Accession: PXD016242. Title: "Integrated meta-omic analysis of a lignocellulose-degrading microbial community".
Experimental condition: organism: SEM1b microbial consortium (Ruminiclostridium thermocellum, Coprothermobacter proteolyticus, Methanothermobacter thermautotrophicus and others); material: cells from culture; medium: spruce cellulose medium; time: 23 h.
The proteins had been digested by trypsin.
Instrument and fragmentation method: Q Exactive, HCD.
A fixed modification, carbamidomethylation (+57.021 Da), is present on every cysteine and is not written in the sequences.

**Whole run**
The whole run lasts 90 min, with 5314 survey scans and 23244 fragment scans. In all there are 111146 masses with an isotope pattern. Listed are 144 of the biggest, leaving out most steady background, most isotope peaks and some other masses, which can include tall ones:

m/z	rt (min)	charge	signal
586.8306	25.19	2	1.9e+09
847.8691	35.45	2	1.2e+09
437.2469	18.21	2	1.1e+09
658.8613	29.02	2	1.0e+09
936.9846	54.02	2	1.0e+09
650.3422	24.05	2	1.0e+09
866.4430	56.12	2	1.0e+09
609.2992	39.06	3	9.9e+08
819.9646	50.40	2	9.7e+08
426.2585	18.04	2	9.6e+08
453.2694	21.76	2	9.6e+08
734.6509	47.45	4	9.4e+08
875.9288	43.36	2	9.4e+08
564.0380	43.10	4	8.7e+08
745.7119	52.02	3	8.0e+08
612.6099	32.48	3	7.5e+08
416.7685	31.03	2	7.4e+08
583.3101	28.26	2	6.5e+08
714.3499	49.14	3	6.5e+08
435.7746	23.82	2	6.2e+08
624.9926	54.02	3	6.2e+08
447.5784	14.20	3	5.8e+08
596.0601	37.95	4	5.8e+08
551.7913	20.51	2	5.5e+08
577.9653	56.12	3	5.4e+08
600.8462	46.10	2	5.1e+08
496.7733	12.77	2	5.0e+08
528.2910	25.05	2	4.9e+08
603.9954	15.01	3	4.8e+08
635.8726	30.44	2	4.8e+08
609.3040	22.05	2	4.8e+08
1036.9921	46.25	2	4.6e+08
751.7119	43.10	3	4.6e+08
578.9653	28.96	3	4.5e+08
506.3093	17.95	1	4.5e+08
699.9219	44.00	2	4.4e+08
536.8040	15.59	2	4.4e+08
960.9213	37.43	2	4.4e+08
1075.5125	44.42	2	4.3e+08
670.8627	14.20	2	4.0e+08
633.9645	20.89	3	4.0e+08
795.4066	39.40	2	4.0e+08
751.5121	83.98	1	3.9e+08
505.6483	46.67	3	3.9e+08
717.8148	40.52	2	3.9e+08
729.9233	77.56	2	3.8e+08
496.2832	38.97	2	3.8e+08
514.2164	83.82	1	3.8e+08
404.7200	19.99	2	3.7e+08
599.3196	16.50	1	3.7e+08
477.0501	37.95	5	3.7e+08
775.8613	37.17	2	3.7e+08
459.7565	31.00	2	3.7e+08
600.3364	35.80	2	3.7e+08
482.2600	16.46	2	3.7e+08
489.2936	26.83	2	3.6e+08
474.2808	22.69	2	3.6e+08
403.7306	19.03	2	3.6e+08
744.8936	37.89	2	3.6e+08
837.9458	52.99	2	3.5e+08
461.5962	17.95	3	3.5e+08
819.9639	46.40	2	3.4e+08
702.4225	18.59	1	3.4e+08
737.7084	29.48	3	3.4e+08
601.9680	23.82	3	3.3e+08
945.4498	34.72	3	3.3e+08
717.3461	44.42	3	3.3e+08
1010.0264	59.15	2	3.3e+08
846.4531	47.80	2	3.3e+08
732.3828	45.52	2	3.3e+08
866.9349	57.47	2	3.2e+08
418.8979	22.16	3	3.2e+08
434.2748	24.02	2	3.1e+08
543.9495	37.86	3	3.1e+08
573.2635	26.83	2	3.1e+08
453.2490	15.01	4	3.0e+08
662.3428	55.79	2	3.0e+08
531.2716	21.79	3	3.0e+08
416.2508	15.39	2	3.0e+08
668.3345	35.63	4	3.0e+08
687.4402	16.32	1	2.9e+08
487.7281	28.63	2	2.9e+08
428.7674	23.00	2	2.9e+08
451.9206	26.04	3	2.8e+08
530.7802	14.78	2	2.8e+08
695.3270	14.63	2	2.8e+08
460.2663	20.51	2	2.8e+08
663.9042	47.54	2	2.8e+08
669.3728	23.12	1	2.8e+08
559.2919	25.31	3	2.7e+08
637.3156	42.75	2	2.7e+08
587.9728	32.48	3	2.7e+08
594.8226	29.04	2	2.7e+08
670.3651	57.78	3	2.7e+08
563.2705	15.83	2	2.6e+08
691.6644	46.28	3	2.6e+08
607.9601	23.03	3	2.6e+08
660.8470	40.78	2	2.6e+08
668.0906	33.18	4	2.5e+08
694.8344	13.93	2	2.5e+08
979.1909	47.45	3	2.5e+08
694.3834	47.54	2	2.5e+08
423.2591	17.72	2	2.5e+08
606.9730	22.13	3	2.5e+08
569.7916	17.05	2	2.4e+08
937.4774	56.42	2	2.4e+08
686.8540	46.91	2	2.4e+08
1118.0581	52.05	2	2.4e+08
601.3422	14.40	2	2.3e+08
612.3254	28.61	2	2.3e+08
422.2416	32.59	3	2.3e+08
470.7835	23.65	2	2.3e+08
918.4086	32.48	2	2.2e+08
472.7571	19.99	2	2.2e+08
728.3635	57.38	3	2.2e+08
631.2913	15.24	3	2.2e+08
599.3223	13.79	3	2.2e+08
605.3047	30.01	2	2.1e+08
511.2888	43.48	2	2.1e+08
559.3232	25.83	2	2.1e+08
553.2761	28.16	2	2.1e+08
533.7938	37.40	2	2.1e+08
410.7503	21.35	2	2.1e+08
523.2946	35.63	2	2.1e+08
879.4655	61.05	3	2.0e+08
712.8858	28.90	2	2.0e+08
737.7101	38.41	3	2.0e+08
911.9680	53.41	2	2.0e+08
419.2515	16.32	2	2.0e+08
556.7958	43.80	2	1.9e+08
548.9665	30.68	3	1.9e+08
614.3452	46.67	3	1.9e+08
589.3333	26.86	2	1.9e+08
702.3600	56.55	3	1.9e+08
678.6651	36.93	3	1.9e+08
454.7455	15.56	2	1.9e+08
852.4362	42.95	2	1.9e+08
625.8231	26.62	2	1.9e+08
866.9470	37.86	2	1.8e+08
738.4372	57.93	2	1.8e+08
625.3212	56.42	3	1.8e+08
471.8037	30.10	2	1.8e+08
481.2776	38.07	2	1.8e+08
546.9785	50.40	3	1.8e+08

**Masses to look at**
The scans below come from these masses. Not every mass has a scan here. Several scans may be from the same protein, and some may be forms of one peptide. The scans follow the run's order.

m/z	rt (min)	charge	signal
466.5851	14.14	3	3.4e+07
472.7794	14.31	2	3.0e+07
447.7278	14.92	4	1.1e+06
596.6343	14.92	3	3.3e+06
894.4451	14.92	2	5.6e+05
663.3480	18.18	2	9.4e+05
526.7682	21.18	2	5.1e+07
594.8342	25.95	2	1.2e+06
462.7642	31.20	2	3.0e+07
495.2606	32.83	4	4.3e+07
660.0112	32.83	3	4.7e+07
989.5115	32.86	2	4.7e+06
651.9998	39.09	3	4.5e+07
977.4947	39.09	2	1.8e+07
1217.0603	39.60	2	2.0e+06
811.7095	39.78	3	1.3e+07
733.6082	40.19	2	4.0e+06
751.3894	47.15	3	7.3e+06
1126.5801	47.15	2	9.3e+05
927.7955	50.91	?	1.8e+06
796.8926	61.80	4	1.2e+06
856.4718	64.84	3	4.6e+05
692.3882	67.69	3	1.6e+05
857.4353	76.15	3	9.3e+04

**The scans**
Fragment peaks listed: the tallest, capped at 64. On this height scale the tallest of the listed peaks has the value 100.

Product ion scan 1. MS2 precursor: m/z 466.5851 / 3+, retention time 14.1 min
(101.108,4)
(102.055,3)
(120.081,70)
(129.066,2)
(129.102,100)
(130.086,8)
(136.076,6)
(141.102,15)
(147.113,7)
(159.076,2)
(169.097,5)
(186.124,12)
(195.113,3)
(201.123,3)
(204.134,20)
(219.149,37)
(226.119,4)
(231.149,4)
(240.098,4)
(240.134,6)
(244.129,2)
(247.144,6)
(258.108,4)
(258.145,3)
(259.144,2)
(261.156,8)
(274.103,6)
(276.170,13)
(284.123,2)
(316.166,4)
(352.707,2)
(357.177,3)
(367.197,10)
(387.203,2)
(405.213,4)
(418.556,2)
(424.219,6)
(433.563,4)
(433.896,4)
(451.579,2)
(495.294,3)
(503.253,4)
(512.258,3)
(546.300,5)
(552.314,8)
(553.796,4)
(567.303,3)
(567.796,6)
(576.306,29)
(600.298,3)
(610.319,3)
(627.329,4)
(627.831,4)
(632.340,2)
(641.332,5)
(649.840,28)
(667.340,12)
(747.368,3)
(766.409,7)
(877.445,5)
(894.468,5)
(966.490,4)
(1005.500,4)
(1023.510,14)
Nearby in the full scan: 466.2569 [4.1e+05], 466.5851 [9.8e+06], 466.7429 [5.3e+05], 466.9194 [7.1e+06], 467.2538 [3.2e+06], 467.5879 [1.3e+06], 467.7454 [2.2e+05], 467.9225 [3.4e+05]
Matches: no peptide assigned

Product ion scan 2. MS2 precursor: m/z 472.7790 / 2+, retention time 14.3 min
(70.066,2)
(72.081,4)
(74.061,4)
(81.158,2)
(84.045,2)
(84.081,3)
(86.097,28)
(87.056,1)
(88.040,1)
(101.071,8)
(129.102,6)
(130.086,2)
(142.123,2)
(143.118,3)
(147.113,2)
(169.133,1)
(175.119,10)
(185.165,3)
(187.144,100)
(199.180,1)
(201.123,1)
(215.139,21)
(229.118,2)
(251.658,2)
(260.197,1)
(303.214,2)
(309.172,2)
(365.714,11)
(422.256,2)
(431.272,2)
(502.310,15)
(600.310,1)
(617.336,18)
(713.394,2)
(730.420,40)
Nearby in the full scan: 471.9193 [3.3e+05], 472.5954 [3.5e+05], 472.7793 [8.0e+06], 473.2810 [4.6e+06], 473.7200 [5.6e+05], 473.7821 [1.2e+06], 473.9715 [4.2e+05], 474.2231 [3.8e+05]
Matches: unassigned

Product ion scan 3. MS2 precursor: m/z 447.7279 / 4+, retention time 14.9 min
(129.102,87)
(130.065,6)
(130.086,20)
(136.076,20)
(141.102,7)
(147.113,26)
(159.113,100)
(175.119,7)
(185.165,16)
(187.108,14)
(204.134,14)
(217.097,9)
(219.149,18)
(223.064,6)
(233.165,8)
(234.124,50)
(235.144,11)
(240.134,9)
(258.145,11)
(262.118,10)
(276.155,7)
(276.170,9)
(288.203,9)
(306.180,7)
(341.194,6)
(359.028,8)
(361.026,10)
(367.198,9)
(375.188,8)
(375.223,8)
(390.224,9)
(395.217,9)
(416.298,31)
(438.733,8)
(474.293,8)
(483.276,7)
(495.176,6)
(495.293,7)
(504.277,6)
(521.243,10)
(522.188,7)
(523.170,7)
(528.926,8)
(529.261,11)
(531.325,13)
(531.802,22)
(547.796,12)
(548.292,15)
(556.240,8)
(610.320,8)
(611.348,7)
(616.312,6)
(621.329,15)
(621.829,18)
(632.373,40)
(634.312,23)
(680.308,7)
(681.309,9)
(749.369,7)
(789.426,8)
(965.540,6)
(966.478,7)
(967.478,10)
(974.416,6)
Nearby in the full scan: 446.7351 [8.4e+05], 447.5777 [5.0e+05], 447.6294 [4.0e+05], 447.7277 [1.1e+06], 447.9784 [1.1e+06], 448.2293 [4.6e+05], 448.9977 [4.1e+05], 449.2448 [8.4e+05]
Matches:
* SVQNCHPPASVHVVEK [99%]
Source protein: PAC domain-containing protein (SAMN05660923_01359, A0A1H2X6M1, Tepidimicrobium xylanilyticum)
Ions assigned: y1 at 147.113 | y2 at 276.155 | y3 at 375.223 | y4 at 474.293 | y5 at 611.348 | y5++ at 306.180 | y9 at 965.540 | y9++ at 483.276 | y10++ at 531.802 | b2 at 187.108 | y1-H2O at 129.102 | y1-NH3 at 130.086 | y2-H2O at 258.145 | y7-H2O++ at 390.224 | b9-NH3 at 974.416 | a2 at 159.113

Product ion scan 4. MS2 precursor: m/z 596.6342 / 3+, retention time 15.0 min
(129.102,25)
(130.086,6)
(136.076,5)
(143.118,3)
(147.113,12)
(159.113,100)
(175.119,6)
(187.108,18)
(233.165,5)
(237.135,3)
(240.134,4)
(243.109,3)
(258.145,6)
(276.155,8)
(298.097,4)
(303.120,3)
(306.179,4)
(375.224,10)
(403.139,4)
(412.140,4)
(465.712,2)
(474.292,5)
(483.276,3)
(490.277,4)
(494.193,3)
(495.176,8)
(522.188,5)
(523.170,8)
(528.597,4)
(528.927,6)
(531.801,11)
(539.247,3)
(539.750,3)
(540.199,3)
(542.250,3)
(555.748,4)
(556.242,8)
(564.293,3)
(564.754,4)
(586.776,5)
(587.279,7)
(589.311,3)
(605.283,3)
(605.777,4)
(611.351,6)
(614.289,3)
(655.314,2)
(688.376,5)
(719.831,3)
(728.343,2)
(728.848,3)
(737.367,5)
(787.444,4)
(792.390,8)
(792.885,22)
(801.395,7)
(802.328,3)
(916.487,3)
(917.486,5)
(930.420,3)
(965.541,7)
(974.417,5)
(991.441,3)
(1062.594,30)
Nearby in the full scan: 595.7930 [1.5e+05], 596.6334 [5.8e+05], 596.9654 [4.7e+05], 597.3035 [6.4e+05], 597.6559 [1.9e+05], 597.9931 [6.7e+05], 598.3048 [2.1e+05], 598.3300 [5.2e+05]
Same neutral mass as scan 3, in a different charge state and at about the same time. Recurring here: that scan's y2, y3, y4, y5, y5++, y9, y9++ and y10++.
Matches:
* SVQNCHPPASVHVVEK [99%]
Source protein: PAC domain-containing protein (SAMN05660923_01359, A0A1H2X6M1, Tepidimicrobium xylanilyticum)
Ions assigned: y1 at 147.113 | y2 at 276.155 | y3 at 375.224 | y4 at 474.292 | y5 at 611.351 | y5++ at 306.179 | y9 at 965.541 | y9++ at 483.276 | y10 at 1062.594 | y10++ at 531.801 | y13++ at 737.367 | y14++ at 801.395 | b2 at 187.108 | b9 at 991.441 | y1-H2O at 129.102 | y1-NH3 at 130.086 | y2-H2O at 258.145 | y13-NH3++ at 728.848 | y14-H2O++ at 792.390 | y14-NH3++ at 792.885 | b9-NH3 at 974.417 | a2 at 159.113 | internal VH at 237.135 | internal QN at 243.109 | internal CH at 298.097 | internal QNC at 403.139 | internal NCH at 412.140 | internal QNCH at 540.199 | internal PPASVH at 589.311

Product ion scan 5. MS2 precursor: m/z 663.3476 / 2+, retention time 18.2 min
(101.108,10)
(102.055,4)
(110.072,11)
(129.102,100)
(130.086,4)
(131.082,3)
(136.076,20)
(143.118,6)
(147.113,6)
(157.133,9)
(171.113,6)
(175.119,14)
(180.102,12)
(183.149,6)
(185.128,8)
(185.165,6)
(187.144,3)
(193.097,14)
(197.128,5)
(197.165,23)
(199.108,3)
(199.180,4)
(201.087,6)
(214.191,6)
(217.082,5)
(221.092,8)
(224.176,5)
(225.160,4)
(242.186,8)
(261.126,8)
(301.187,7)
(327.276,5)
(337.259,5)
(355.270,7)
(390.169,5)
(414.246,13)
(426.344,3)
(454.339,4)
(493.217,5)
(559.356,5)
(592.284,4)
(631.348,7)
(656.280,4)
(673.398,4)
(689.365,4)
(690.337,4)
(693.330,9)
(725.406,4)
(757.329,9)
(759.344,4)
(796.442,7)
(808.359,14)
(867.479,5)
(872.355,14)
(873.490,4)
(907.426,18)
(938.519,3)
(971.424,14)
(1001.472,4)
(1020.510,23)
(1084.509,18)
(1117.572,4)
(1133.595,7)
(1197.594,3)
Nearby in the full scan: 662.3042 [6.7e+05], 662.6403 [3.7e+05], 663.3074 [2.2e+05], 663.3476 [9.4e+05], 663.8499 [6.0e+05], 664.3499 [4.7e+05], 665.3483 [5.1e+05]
Matches:
* KIIVDTYGGM[+15.9949]GR [99%]
Source protein: S-adenosylmethionine synthase (metK2, L7VVE3, Thermoclostridium stercorarium)
Ions assigned: y1 at 175.119 | y5 at 493.217 | y6 at 656.280 | y7 at 757.329 | y8 at 872.355 | y9 at 971.424 | y10 at 1084.509 | y11 at 1197.594 | b2 at 242.186 | b3 at 355.270 | b4 at 454.339 | y6-CH4SO at 592.284 | y7-CH4SO at 693.330 | y8-CH4SO at 808.359 | y9-CH4SO at 907.426 | y10-CH4SO at 1020.510 | y11-CH4SO at 1133.595 | b2-H2O at 224.176 | b2-NH3 at 225.160 | b3-H2O at 337.259 | a1 at 101.108 | a2 at 214.191 | a3 at 327.276 | a4 at 426.344 | parent-CH4SO++ at 631.348 | immonium Y at 136.076

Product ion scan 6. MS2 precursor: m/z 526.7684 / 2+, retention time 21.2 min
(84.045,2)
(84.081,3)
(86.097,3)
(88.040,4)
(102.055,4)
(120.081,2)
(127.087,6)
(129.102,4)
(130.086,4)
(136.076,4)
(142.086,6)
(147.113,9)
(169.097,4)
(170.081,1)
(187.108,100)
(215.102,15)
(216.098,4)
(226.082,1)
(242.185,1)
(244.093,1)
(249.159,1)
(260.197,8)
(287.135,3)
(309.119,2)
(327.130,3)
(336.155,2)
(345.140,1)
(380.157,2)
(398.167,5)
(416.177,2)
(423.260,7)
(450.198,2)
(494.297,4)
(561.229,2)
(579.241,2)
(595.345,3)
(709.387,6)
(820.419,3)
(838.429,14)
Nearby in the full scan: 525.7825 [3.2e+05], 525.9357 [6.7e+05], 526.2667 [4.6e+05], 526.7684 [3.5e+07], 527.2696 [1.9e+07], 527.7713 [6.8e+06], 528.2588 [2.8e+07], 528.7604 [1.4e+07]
Matches: no reliable match

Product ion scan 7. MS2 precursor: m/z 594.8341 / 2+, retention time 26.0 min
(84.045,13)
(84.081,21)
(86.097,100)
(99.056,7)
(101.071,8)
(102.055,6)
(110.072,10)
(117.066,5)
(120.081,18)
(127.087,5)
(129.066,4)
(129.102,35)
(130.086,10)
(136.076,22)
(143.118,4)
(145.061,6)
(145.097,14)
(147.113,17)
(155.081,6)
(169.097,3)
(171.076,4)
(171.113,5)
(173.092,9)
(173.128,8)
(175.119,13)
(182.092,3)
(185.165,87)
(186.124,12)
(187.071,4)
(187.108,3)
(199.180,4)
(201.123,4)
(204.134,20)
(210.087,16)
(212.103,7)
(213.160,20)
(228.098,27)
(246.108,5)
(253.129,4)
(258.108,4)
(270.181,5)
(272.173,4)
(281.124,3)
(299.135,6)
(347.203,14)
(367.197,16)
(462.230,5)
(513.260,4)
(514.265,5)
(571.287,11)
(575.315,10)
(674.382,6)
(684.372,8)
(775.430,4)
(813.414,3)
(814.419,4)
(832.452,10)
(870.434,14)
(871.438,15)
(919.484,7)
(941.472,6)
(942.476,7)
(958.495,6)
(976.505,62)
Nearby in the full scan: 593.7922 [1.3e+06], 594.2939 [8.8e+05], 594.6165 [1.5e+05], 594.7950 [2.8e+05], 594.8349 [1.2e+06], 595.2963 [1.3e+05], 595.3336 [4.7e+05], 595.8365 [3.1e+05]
Matches:
* VIGSGTVLDTAR [99%]
Source protein: L-lactate dehydrogenase (ldh, L7VQY7, Thermoclostridium stercorarium)
Ions assigned: y1 at 175.119 | y3 at 347.203 | y4 at 462.230 | y5 at 575.315 | y6 at 674.382 | y7 at 775.430 | y8 at 832.452 | y9 at 919.484 | y10 at 976.505 | b2 at 213.160 | b3 at 270.181 | y10-H2O at 958.495 | a2 at 185.165 | internal IG-CO at 143.118 | internal TA-CO at 145.097 | internal TA-H2O at 155.081 | internal IG at 171.113 | internal TA at 173.092 | internal TV-CO at 173.128 | internal TV at 201.123 | immonium L/I at 86.097
Apparently also in the isolation window: GSTAGELGFYGK [z=2] - b2 at 145.061 | y1 at 147.113 | y2 at 204.134 | b3 at 246.108 | y3 at 367.197 | y4 at 514.265 | y5 at 571.287 | y6 at 684.372 | y7 at 813.414 | y8 at 870.434 | y9 at 941.472

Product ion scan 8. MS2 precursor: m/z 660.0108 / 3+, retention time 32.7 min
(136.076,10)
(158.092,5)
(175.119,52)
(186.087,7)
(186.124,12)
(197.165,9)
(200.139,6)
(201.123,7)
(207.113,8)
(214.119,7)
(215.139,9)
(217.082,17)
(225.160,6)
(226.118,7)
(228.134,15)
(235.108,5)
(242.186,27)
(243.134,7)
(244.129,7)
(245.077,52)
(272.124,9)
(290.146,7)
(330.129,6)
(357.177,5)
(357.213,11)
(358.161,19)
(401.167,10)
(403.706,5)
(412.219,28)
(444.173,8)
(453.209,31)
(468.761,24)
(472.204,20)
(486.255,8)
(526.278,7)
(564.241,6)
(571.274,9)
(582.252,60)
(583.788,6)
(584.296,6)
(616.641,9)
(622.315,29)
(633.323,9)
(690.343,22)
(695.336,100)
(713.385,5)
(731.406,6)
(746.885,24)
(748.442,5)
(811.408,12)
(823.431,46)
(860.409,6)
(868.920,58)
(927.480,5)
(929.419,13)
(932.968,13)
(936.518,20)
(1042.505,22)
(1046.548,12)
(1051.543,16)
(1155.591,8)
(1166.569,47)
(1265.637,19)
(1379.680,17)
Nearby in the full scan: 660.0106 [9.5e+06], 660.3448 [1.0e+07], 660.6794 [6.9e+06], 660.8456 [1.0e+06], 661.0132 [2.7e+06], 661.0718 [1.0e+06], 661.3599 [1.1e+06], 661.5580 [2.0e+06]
Matches:
* IKDELNVDDIKIEYDR [99%]
Source protein: Aspartokinase (Cthe_1375, A3DF78, Acetivibrio thermocellus)
Ions assigned: y1 at 175.119 | y2 at 290.146 | y3 at 453.209 | y4 at 582.252 | y5 at 695.336 | y6 at 823.431 | y6++ at 412.219 | y7 at 936.518 | y7++ at 468.761 | y8 at 1051.543 | y8++ at 526.278 | y9 at 1166.569 | y9++ at 583.788 | y10 at 1265.637 | y10++ at 633.323 | y11 at 1379.680 | y11++ at 690.343 | y12++ at 746.885 | y13++ at 811.408 | y14++ at 868.920 | y15++ at 932.968 | y15+++ at 622.315 | b2 at 242.186 | b3 at 357.213 | b4 at 486.255 | b6 at 713.385 | b8 at 927.480 | b9 at 1042.505 | b10 at 1155.591 | y1-NH3 at 158.092 | y4-H2O at 564.241 | y6-NH3++ at 403.706 | y14-NH3++ at 860.409 | b2-NH3 at 225.160 | internal NV-CO at 186.124 | internal LN-CO at 200.139 | internal NV at 214.119 | internal EL-CO at 215.139 | internal DE-CO at 217.082 | internal LN at 228.134 | internal EL at 243.134 | internal KD at 244.129 | internal DE at 245.077 | internal VDD at 330.129 | internal ELN at 357.177 | internal DEL at 358.161 | internal NVDD at 444.173 | internal DELN at 472.204 | immonium Y at 136.076 | y9++ isotope at 584.296

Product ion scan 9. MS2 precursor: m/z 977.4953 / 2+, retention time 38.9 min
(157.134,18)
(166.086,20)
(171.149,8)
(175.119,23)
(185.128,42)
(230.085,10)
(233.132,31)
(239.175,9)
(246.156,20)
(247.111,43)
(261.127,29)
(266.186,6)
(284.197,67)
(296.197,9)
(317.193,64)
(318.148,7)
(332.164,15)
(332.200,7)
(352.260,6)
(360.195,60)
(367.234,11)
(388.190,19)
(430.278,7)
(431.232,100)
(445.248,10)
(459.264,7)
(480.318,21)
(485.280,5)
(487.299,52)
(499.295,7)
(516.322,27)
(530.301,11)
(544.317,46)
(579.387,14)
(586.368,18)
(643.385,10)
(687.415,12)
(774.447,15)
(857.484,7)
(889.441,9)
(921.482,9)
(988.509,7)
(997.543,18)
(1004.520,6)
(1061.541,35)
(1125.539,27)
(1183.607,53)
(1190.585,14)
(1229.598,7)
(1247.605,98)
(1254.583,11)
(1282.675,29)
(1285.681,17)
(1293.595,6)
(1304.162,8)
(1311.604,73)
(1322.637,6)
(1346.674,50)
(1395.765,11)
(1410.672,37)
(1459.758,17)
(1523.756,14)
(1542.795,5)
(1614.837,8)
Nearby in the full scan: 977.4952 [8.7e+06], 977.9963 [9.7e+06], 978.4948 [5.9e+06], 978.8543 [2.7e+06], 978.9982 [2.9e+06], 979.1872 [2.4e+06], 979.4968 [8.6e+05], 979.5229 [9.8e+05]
Matches:
* ALVM[+15.9949]IVGEGMM[+31.9898]STVGIAAR [45%]
* ALVM[+15.9949]IVGEGM[+31.9898]MSTVGIAAR [45%]
Source protein: Aspartokinase (Cthe_1375, A3DF78, Acetivibrio thermocellus)
Ions assigned for the first candidate: y1 at 175.119 | y2 at 246.156 | y3 at 317.193 | y4 at 430.278 | y5 at 487.299 | y6 at 586.368 | y7 at 687.415 | y8 at 774.447 | y11 at 1125.539 | y12 at 1254.583 | y13 at 1311.604 | y14 at 1410.672 | y15 at 1523.756 | b2 at 185.128 | b3 at 284.197 | b4 at 431.232 | b5 at 544.317 | b6 at 643.385 | y13-H2O at 1293.595 | b3-H2O at 266.186 | b4-CH4SO at 367.234 | b5-CH4SO at 480.318 | b6-CH4SO at 579.387 | a2 at 157.134 | a5 at 516.322 | internal M[+15.9949]I-CO at 233.132 | internal VM[+15.9949] at 247.111 | internal M[+15.9949]I at 261.127 | internal LVM[+15.9949] at 360.195 | internal VM[+15.9949]IV at 459.264

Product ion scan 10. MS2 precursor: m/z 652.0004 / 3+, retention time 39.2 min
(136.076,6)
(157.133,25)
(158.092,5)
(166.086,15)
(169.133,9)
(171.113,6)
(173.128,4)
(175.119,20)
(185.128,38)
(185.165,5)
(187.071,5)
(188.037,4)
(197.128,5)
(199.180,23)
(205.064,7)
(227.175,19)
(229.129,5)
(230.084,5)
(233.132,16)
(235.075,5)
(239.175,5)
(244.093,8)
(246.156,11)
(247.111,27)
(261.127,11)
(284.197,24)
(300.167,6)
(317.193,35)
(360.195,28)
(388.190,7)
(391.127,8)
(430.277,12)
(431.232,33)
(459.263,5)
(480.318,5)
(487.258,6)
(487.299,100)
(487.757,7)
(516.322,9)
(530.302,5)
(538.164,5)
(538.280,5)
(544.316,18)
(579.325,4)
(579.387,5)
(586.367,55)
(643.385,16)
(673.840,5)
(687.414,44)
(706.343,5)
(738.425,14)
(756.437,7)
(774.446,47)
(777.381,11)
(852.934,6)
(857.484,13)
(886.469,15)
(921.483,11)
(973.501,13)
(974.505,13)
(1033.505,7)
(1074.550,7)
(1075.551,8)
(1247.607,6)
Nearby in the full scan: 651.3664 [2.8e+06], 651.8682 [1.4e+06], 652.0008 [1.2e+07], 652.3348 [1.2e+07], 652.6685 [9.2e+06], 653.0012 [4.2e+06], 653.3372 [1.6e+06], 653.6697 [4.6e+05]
Matches:
* ALVM[+15.9949]IVGEGMM[+31.9898]STVGIAAR [60%]
* ALVM[+15.9949]IVGEGM[+31.9898]MSTVGIAAR [25%]
Source protein: Aspartokinase (Cthe_1375, A3DF78, Acetivibrio thermocellus)
Ions assigned for the first candidate: y1 at 175.119 | y2 at 246.156 | y3 at 317.193 | y4 at 430.277 | y5 at 487.299 | y6 at 586.367 | y7 at 687.414 | y8 at 774.446 | b2 at 185.128 | b3 at 284.197 | b4 at 431.232 | b5 at 544.316 | b6 at 643.385 | b9 at 886.469 | y1-NH3 at 158.092 | y2-NH3 at 229.129 | y3-NH3 at 300.167 | y8-H2O at 756.437 | b5-CH4SO at 480.318 | b6-CH4SO at 579.387 | a2 at 157.133 | a5 at 516.322 | internal GI at 171.113 | internal GE at 187.071 | internal M[+15.9949]I-CO at 233.132 | internal GEG at 244.093 | internal VM[+15.9949] at 247.111 | internal M[+15.9949]I at 261.127 | internal LVM[+15.9949] at 360.195 | internal VM[+15.9949]IV at 459.263

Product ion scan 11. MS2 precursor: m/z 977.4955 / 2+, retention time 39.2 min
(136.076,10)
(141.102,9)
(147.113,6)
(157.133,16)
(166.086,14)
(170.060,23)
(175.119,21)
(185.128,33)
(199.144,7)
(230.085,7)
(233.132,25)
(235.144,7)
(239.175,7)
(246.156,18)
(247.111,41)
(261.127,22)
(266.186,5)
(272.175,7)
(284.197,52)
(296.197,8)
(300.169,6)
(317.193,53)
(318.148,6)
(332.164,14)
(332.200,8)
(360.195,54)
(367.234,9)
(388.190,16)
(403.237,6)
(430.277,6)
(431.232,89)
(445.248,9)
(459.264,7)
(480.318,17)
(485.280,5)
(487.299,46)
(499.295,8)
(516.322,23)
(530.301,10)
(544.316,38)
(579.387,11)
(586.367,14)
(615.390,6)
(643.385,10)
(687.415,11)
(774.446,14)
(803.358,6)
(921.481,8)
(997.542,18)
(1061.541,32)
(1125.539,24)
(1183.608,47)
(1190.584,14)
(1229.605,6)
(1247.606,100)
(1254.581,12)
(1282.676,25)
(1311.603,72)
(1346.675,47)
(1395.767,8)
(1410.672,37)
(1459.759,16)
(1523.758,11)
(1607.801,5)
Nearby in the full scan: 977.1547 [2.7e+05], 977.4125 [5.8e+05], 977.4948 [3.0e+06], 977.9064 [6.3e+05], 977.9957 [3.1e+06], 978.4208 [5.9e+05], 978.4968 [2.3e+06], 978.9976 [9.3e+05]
Matches:
* ALVM[+15.9949]IVGEGMM[+31.9898]STVGIAAR [45%]
* ALVM[+15.9949]IVGEGM[+31.9898]MSTVGIAAR [45%]
Source protein: Aspartokinase (Cthe_1375, A3DF78, Acetivibrio thermocellus)
Ions assigned for the first candidate: y1 at 175.119 | y2 at 246.156 | y3 at 317.193 | y4 at 430.277 | y5 at 487.299 | y6 at 586.367 | y7 at 687.415 | y8 at 774.446 | y11 at 1125.539 | y12 at 1254.581 | y13 at 1311.603 | y14 at 1410.672 | y15 at 1523.758 | b2 at 185.128 | b3 at 284.197 | b4 at 431.232 | b5 at 544.316 | b6 at 643.385 | y3-NH3 at 300.169 | b3-H2O at 266.186 | b4-CH4SO at 367.234 | b5-CH4SO at 480.318 | b6-CH4SO at 579.387 | a2 at 157.133 | a4 at 403.237 | a5 at 516.322 | a6 at 615.390 | internal M[+15.9949]I-CO at 233.132 | internal VM[+15.9949] at 247.111 | internal M[+15.9949]I at 261.127 | internal LVM[+15.9949] at 360.195 | internal VM[+15.9949]IV at 459.264

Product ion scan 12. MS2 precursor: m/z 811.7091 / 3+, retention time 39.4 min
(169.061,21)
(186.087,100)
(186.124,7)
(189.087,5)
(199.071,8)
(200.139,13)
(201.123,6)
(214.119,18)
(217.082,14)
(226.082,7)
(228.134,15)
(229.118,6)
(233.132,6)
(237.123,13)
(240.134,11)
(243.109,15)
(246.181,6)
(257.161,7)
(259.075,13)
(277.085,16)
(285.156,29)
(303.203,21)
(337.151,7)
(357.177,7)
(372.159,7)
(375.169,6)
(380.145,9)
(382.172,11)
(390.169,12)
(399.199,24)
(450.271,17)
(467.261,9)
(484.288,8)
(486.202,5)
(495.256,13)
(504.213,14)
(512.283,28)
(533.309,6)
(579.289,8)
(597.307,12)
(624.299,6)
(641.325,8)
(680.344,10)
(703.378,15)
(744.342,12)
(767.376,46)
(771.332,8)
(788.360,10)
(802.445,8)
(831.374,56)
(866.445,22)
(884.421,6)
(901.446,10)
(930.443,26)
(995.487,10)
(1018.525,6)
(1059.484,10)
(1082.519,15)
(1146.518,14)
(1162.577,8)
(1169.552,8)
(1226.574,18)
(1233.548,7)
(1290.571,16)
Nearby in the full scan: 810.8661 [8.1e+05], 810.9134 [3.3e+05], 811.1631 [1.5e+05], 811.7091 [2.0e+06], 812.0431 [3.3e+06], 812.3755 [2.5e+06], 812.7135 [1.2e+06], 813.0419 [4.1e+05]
Matches:
* ANVNIEM[+15.9949]INQGSSEVSMM[+31.9898]FGVK [50%]
* ANVNIEM[+15.9949]INQGSSEVSM[+31.9898]MFGVK [40%]
Source protein: Aspartokinase (Cthe_1375, A3DF78, Acetivibrio thermocellus)
Ions assigned for the first candidate: y2 at 246.181 | y3 at 303.203 | y4 at 450.271 | y6 at 744.342 | y7 at 831.374 | y8 at 930.443 | y9 at 1059.484 | y10 at 1146.518 | y11 at 1233.548 | y12 at 1290.571 | b2 at 186.087 | b3 at 285.156 | b4 at 399.199 | b5 at 512.283 | b6 at 641.325 | b7 at 788.360 | b8 at 901.446 | b2-NH3 at 169.061 | b4-NH3 at 382.172 | b5-NH3 at 495.256 | b6-NH3 at 624.299 | b7-NH3 at 771.332 | b8-NH3 at 884.421 | a3 at 257.161 | a5 at 484.288 | internal NV-CO at 186.124 | internal SE-CO at 189.087 | internal SE-H2O at 199.071 | internal NI-CO at 200.139 | internal EV-CO at 201.123 | internal NV at 214.119 | internal SE at 217.082 | internal NI at 228.134 | internal EV at 229.118 | internal NQ at 243.109 | internal EM[+15.9949]-H2O at 259.075 | internal EM[+15.9949] at 277.085 | internal NIE at 357.177 | internal IEM[+15.9949]-H2O at 372.159 | internal M[+15.9949]IN at 375.169 | internal IEM[+15.9949] at 390.169 | internal NIEM[+15.9949] at 504.213

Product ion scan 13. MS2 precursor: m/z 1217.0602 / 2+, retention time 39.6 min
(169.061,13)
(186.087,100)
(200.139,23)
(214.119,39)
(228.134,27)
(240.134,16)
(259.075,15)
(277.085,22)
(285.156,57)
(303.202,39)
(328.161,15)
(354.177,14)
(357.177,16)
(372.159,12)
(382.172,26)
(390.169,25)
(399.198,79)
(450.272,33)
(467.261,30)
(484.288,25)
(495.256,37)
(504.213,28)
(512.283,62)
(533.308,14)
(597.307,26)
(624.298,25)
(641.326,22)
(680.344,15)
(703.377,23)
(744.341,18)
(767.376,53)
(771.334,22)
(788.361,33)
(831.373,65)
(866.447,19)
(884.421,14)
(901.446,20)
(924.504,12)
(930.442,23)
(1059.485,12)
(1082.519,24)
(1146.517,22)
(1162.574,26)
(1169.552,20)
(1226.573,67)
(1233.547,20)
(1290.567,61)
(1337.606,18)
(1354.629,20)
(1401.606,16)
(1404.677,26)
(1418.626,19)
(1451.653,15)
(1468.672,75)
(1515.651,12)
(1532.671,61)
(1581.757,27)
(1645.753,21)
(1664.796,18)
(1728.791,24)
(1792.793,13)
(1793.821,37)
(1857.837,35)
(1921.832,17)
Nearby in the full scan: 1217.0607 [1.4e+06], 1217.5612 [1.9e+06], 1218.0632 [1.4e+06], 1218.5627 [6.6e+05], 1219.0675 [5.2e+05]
Matches:
* ANVNIEM[+15.9949]INQGSSEVSMM[+31.9898]FGVK [50%]
* ANVNIEM[+15.9949]INQGSSEVSM[+31.9898]MFGVK [40%]
Source protein: Aspartokinase (Cthe_1375, A3DF78, Acetivibrio thermocellus)
Ions assigned for the first candidate: y3 at 303.202 | y4 at 450.272 | y6 at 744.341 | y7 at 831.373 | y8 at 930.442 | y9 at 1059.485 | y10 at 1146.517 | y11 at 1233.547 | y12 at 1290.567 | y13 at 1418.626 | y14 at 1532.671 | y15 at 1645.753 | y16 at 1792.793 | y17 at 1921.832 | b2 at 186.087 | b3 at 285.156 | b4 at 399.198 | b5 at 512.283 | b6 at 641.326 | b7 at 788.361 | b8 at 901.446 | y13-NH3 at 1401.606 | y14-NH3 at 1515.651 | y16-CH4SO at 1728.791 | y17-CH4SO at 1857.837 | b2-NH3 at 169.061 | b4-NH3 at 382.172 | b5-NH3 at 495.256 | b6-NH3 at 624.298 | b7-NH3 at 771.334 | b8-NH3 at 884.421 | a5 at 484.288 | internal NI-CO at 200.139 | internal NV at 214.119 | internal NI at 228.134 | internal EM[+15.9949]-H2O at 259.075 | internal EM[+15.9949] at 277.085 | internal NVN at 328.161 | internal NIE at 357.177 | internal IEM[+15.9949]-H2O at 372.159 | internal IEM[+15.9949] at 390.169 | internal NIEM[+15.9949] at 504.213

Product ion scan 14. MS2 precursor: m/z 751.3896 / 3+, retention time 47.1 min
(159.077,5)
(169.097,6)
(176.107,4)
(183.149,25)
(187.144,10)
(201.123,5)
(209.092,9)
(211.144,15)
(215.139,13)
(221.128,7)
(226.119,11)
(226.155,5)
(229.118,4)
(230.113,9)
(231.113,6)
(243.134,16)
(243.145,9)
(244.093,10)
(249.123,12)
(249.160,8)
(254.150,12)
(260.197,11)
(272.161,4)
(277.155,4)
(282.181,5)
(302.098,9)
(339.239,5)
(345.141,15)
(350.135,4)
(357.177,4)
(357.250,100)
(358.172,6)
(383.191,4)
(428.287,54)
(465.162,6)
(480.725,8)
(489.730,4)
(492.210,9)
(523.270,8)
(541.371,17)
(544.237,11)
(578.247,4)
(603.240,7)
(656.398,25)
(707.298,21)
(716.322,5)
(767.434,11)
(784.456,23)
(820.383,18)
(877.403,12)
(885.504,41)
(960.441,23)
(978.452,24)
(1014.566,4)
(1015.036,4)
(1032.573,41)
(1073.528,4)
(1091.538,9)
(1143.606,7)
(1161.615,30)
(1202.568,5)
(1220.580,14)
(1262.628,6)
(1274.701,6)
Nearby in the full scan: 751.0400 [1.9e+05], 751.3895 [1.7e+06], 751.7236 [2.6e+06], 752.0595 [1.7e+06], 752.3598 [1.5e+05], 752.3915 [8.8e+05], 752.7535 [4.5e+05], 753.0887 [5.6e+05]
Matches:
* NKDGEYLGTLEFTQN[+0.9840]IAPIK [95%]
Source protein: PAC domain-containing protein (SAMN05660923_01359, A0A1H2X6M1, Tepidimicrobium xylanilyticum)
Ions assigned: y2 at 260.197 | y3 at 357.250 | y4 at 428.287 | y5 at 541.371 | y6 at 656.398 | y7 at 784.456 | y8 at 885.504 | y9 at 1032.573 | y10 at 1161.615 | y11 at 1274.701 | b2 at 243.145 | b3 at 358.172 | b5 at 544.237 | b6 at 707.298 | b7 at 820.383 | b8 at 877.403 | b9 at 978.452 | b9++ at 489.730 | b10 at 1091.538 | b11 at 1220.580 | y3-H2O at 339.239 | y7-NH3 at 767.434 | y9-H2O at 1014.566 | y10-H2O at 1143.606 | b2-NH3 at 226.119 | b9-H2O at 960.441 | b9-H2O++ at 480.725 | b10-H2O at 1073.528 | b11-H2O at 1202.568 | internal GT at 159.077 | internal AP at 169.097 | internal PI-CO at 183.149 | internal TL-CO at 187.144 | internal N[+0.9840]I-CO at 201.123 | internal PI at 211.144 | internal TL at 215.139 | internal FT-CO at 221.128 | internal N[+0.9840]I at 229.118 | internal TQ at 230.113 | internal FT-H2O at 231.113 | internal LE at 243.134 | internal QN[+0.9840] at 244.093 | internal FT at 249.123 | internal YL-CO at 249.160 | internal LGT-H2O at 254.150 | internal LGT at 272.161 | internal YL at 277.155 | internal IAP at 282.181 | internal DGE at 302.098 | internal TQN[+0.9840] at 345.141 | internal GEY at 350.135 | internal QN[+0.9840]I at 357.177 | internal DGEY at 465.162 | internal FTQN[+0.9840] at 492.210

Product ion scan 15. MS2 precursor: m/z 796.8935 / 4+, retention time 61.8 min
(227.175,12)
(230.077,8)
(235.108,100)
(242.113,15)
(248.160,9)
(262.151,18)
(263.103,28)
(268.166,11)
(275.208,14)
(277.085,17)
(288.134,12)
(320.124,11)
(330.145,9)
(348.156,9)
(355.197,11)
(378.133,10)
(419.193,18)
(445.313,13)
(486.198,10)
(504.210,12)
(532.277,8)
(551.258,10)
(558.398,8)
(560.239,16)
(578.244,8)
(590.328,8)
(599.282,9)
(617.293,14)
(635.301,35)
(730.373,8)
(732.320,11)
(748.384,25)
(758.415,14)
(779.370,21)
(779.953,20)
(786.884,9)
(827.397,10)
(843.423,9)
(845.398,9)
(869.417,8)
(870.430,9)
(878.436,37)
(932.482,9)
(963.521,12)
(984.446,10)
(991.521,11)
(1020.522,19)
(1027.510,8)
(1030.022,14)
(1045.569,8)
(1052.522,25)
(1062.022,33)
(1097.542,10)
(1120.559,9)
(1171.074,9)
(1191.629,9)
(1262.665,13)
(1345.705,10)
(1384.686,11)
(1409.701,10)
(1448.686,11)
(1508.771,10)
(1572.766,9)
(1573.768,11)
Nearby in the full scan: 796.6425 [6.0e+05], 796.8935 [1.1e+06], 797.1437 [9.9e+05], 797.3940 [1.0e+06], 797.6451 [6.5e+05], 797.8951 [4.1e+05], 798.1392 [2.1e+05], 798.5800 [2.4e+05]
Matches: no peptide assigned

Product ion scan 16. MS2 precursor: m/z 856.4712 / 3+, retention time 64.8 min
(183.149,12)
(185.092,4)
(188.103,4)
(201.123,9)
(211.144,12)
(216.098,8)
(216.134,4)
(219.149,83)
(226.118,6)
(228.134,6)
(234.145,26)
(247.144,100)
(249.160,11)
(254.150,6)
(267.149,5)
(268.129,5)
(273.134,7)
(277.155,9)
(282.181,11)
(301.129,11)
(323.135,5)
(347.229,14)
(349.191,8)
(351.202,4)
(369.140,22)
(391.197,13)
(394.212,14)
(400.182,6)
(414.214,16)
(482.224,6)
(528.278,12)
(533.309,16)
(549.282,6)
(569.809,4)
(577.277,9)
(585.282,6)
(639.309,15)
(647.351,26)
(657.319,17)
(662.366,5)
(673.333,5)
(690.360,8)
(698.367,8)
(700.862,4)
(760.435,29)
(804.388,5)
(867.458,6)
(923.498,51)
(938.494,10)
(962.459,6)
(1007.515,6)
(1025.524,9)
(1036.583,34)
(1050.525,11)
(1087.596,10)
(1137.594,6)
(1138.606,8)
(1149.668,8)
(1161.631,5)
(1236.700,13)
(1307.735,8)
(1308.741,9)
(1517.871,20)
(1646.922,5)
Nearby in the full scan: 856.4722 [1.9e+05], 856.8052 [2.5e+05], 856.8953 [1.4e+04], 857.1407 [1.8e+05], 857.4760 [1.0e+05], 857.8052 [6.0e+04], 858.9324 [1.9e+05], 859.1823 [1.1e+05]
Matches: unassigned

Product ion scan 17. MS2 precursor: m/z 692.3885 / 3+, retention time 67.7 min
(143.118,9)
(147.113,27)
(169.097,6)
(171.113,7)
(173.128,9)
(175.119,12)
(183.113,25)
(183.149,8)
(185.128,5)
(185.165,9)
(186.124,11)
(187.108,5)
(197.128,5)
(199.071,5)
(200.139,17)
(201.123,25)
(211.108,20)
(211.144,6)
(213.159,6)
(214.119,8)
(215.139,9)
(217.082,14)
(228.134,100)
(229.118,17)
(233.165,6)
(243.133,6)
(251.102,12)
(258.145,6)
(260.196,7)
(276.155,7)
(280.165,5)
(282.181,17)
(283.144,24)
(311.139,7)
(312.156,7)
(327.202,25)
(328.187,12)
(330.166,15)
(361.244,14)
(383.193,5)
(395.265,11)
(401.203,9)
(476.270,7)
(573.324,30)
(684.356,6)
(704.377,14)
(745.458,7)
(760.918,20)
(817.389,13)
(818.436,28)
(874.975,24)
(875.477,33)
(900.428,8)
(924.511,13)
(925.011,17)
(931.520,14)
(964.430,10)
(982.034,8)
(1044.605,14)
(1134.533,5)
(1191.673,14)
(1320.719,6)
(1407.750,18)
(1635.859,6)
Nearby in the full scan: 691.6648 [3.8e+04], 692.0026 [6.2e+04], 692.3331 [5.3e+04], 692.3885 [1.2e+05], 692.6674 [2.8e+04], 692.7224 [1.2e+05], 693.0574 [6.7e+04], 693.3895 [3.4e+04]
Matches:
* LNVLDISEFLADRIDTLK [50%]
* LNVLDISEFLADRIDTIK [50%]
Source protein: Succinate dehydrogenase/fumarate reductase iron-sulfur subunit (DNK57_07555, A0A842YQJ7, Methanothermobacter thermautotrophicus)
Ions assigned for the first candidate: y1 at 147.113 | y2 at 260.196 | y3 at 361.244 | y4 at 476.270 | y6 at 745.458 | y8 at 931.520 | y9 at 1044.605 | y10 at 1191.673 | y11 at 1320.719 | y12 at 1407.750 | y12++ at 704.377 | y13++ at 760.918 | y14 at 1635.859 | y14++ at 818.436 | y15++ at 874.975 | y16++ at 924.511 | b2 at 228.134 | b3 at 327.202 | b2-NH3 at 211.108 | a2 at 200.139 | internal IS-CO at 173.128 | internal IS-H2O at 183.113 | internal LA at 185.128 | internal VL-CO at 185.165 | internal NV-CO at 186.124 | internal TL-H2O at 197.128 | internal SE-H2O at 199.071 | internal IS at 201.123 | internal VL at 213.159 | internal NV at 214.119 | internal TL at 215.139 | internal SE at 217.082 | internal LD at 229.118 | internal ISE-H2O at 312.156 | internal VLD at 328.187 | internal ISE at 330.166 | y15++ isotope at 875.477 | y16++ isotope at 925.011

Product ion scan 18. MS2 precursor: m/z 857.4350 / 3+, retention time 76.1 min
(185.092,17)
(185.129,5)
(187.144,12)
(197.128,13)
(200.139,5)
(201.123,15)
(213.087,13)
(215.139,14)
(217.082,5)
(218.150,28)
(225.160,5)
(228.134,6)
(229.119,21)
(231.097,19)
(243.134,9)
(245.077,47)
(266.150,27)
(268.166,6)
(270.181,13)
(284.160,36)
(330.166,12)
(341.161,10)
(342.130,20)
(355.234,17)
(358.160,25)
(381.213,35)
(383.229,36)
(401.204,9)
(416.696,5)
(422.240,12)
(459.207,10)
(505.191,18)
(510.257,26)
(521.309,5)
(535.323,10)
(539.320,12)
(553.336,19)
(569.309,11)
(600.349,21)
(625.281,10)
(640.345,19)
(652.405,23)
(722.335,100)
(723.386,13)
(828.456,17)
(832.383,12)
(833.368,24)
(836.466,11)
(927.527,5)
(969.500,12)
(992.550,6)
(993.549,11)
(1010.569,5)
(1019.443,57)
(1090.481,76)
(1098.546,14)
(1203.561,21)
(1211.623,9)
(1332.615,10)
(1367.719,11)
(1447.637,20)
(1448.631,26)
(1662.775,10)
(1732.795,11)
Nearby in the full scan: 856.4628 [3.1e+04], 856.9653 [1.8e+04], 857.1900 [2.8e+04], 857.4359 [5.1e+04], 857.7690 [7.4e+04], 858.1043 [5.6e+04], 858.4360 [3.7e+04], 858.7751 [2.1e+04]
Matches: not identified

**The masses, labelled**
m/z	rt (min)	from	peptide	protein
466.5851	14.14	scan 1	unknown	-
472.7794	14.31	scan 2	unknown	-
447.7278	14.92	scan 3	SVQNCHPPASVHVVEK	PAC domain-containing protein (A0A1H2X6M1)
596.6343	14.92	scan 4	SVQNCHPPASVHVVEK	PAC domain-containing protein (A0A1H2X6M1)
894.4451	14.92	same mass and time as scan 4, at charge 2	SVQNCHPPASVHVVEK	PAC domain-containing protein (A0A1H2X6M1)
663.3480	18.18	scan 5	KIIVDTYGGM[+15.9949]GR	metK2
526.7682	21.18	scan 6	unknown	-
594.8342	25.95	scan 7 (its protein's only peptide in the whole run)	VIGSGTVLDTAR	ldh (rests on one peptide)
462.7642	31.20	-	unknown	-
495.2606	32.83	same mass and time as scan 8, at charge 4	IKDELNVDDIKIEYDR	Aspartokinase (A3DF78)
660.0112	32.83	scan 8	IKDELNVDDIKIEYDR	Aspartokinase (A3DF78)
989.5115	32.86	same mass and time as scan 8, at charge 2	IKDELNVDDIKIEYDR	Aspartokinase (A3DF78)
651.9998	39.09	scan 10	ALVM[+15.9949]IVGEGMM[+31.9898]STVGIAAR (site uncertain)	Aspartokinase (A3DF78)
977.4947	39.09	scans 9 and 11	ALVM[+15.9949]IVGEGMM[+31.9898]STVGIAAR (site uncertain)	Aspartokinase (A3DF78)
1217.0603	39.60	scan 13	ANVNIEM[+15.9949]INQGSSEVSMM[+31.9898]FGVK (site uncertain)	Aspartokinase (A3DF78)
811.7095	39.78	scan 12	ANVNIEM[+15.9949]INQGSSEVSMM[+31.9898]FGVK (site uncertain)	Aspartokinase (A3DF78)
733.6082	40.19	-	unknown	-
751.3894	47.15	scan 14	NKDGEYLGTLEFTQN[+0.9840]IAPIK	PAC domain-containing protein (A0A1H2X6M1)
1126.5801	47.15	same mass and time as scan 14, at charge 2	NKDGEYLGTLEFTQN[+0.9840]IAPIK	PAC domain-containing protein (A0A1H2X6M1)
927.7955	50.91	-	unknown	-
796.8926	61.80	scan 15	unknown	-
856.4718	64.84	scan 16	unknown	-
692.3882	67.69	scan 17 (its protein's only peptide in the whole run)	LNVLDISEFLADRIDTLK (I or L uncertain)	Succinate dehydrogenase/fumarate reductase iron-sulfur subunit (A0A842YQJ7) (rests on one peptide)
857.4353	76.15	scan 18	unknown	-

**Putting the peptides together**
- Scans 3, 4 and 14: 2 peptides of PAC domain-containing protein (SAMN05660923_01359, A0A1H2X6M1, Tepidimicrobium xylanilyticum). These scans cover residues 325-340 and 373-392 of its 404 residues.
- Scans 8, 9, 10, 11, 12 and 13: 3 peptides of Aspartokinase (Cthe_1375, A3DF78, Acetivibrio thermocellus). These scans cover residues 369-403 and 411-432 of its 449 residues.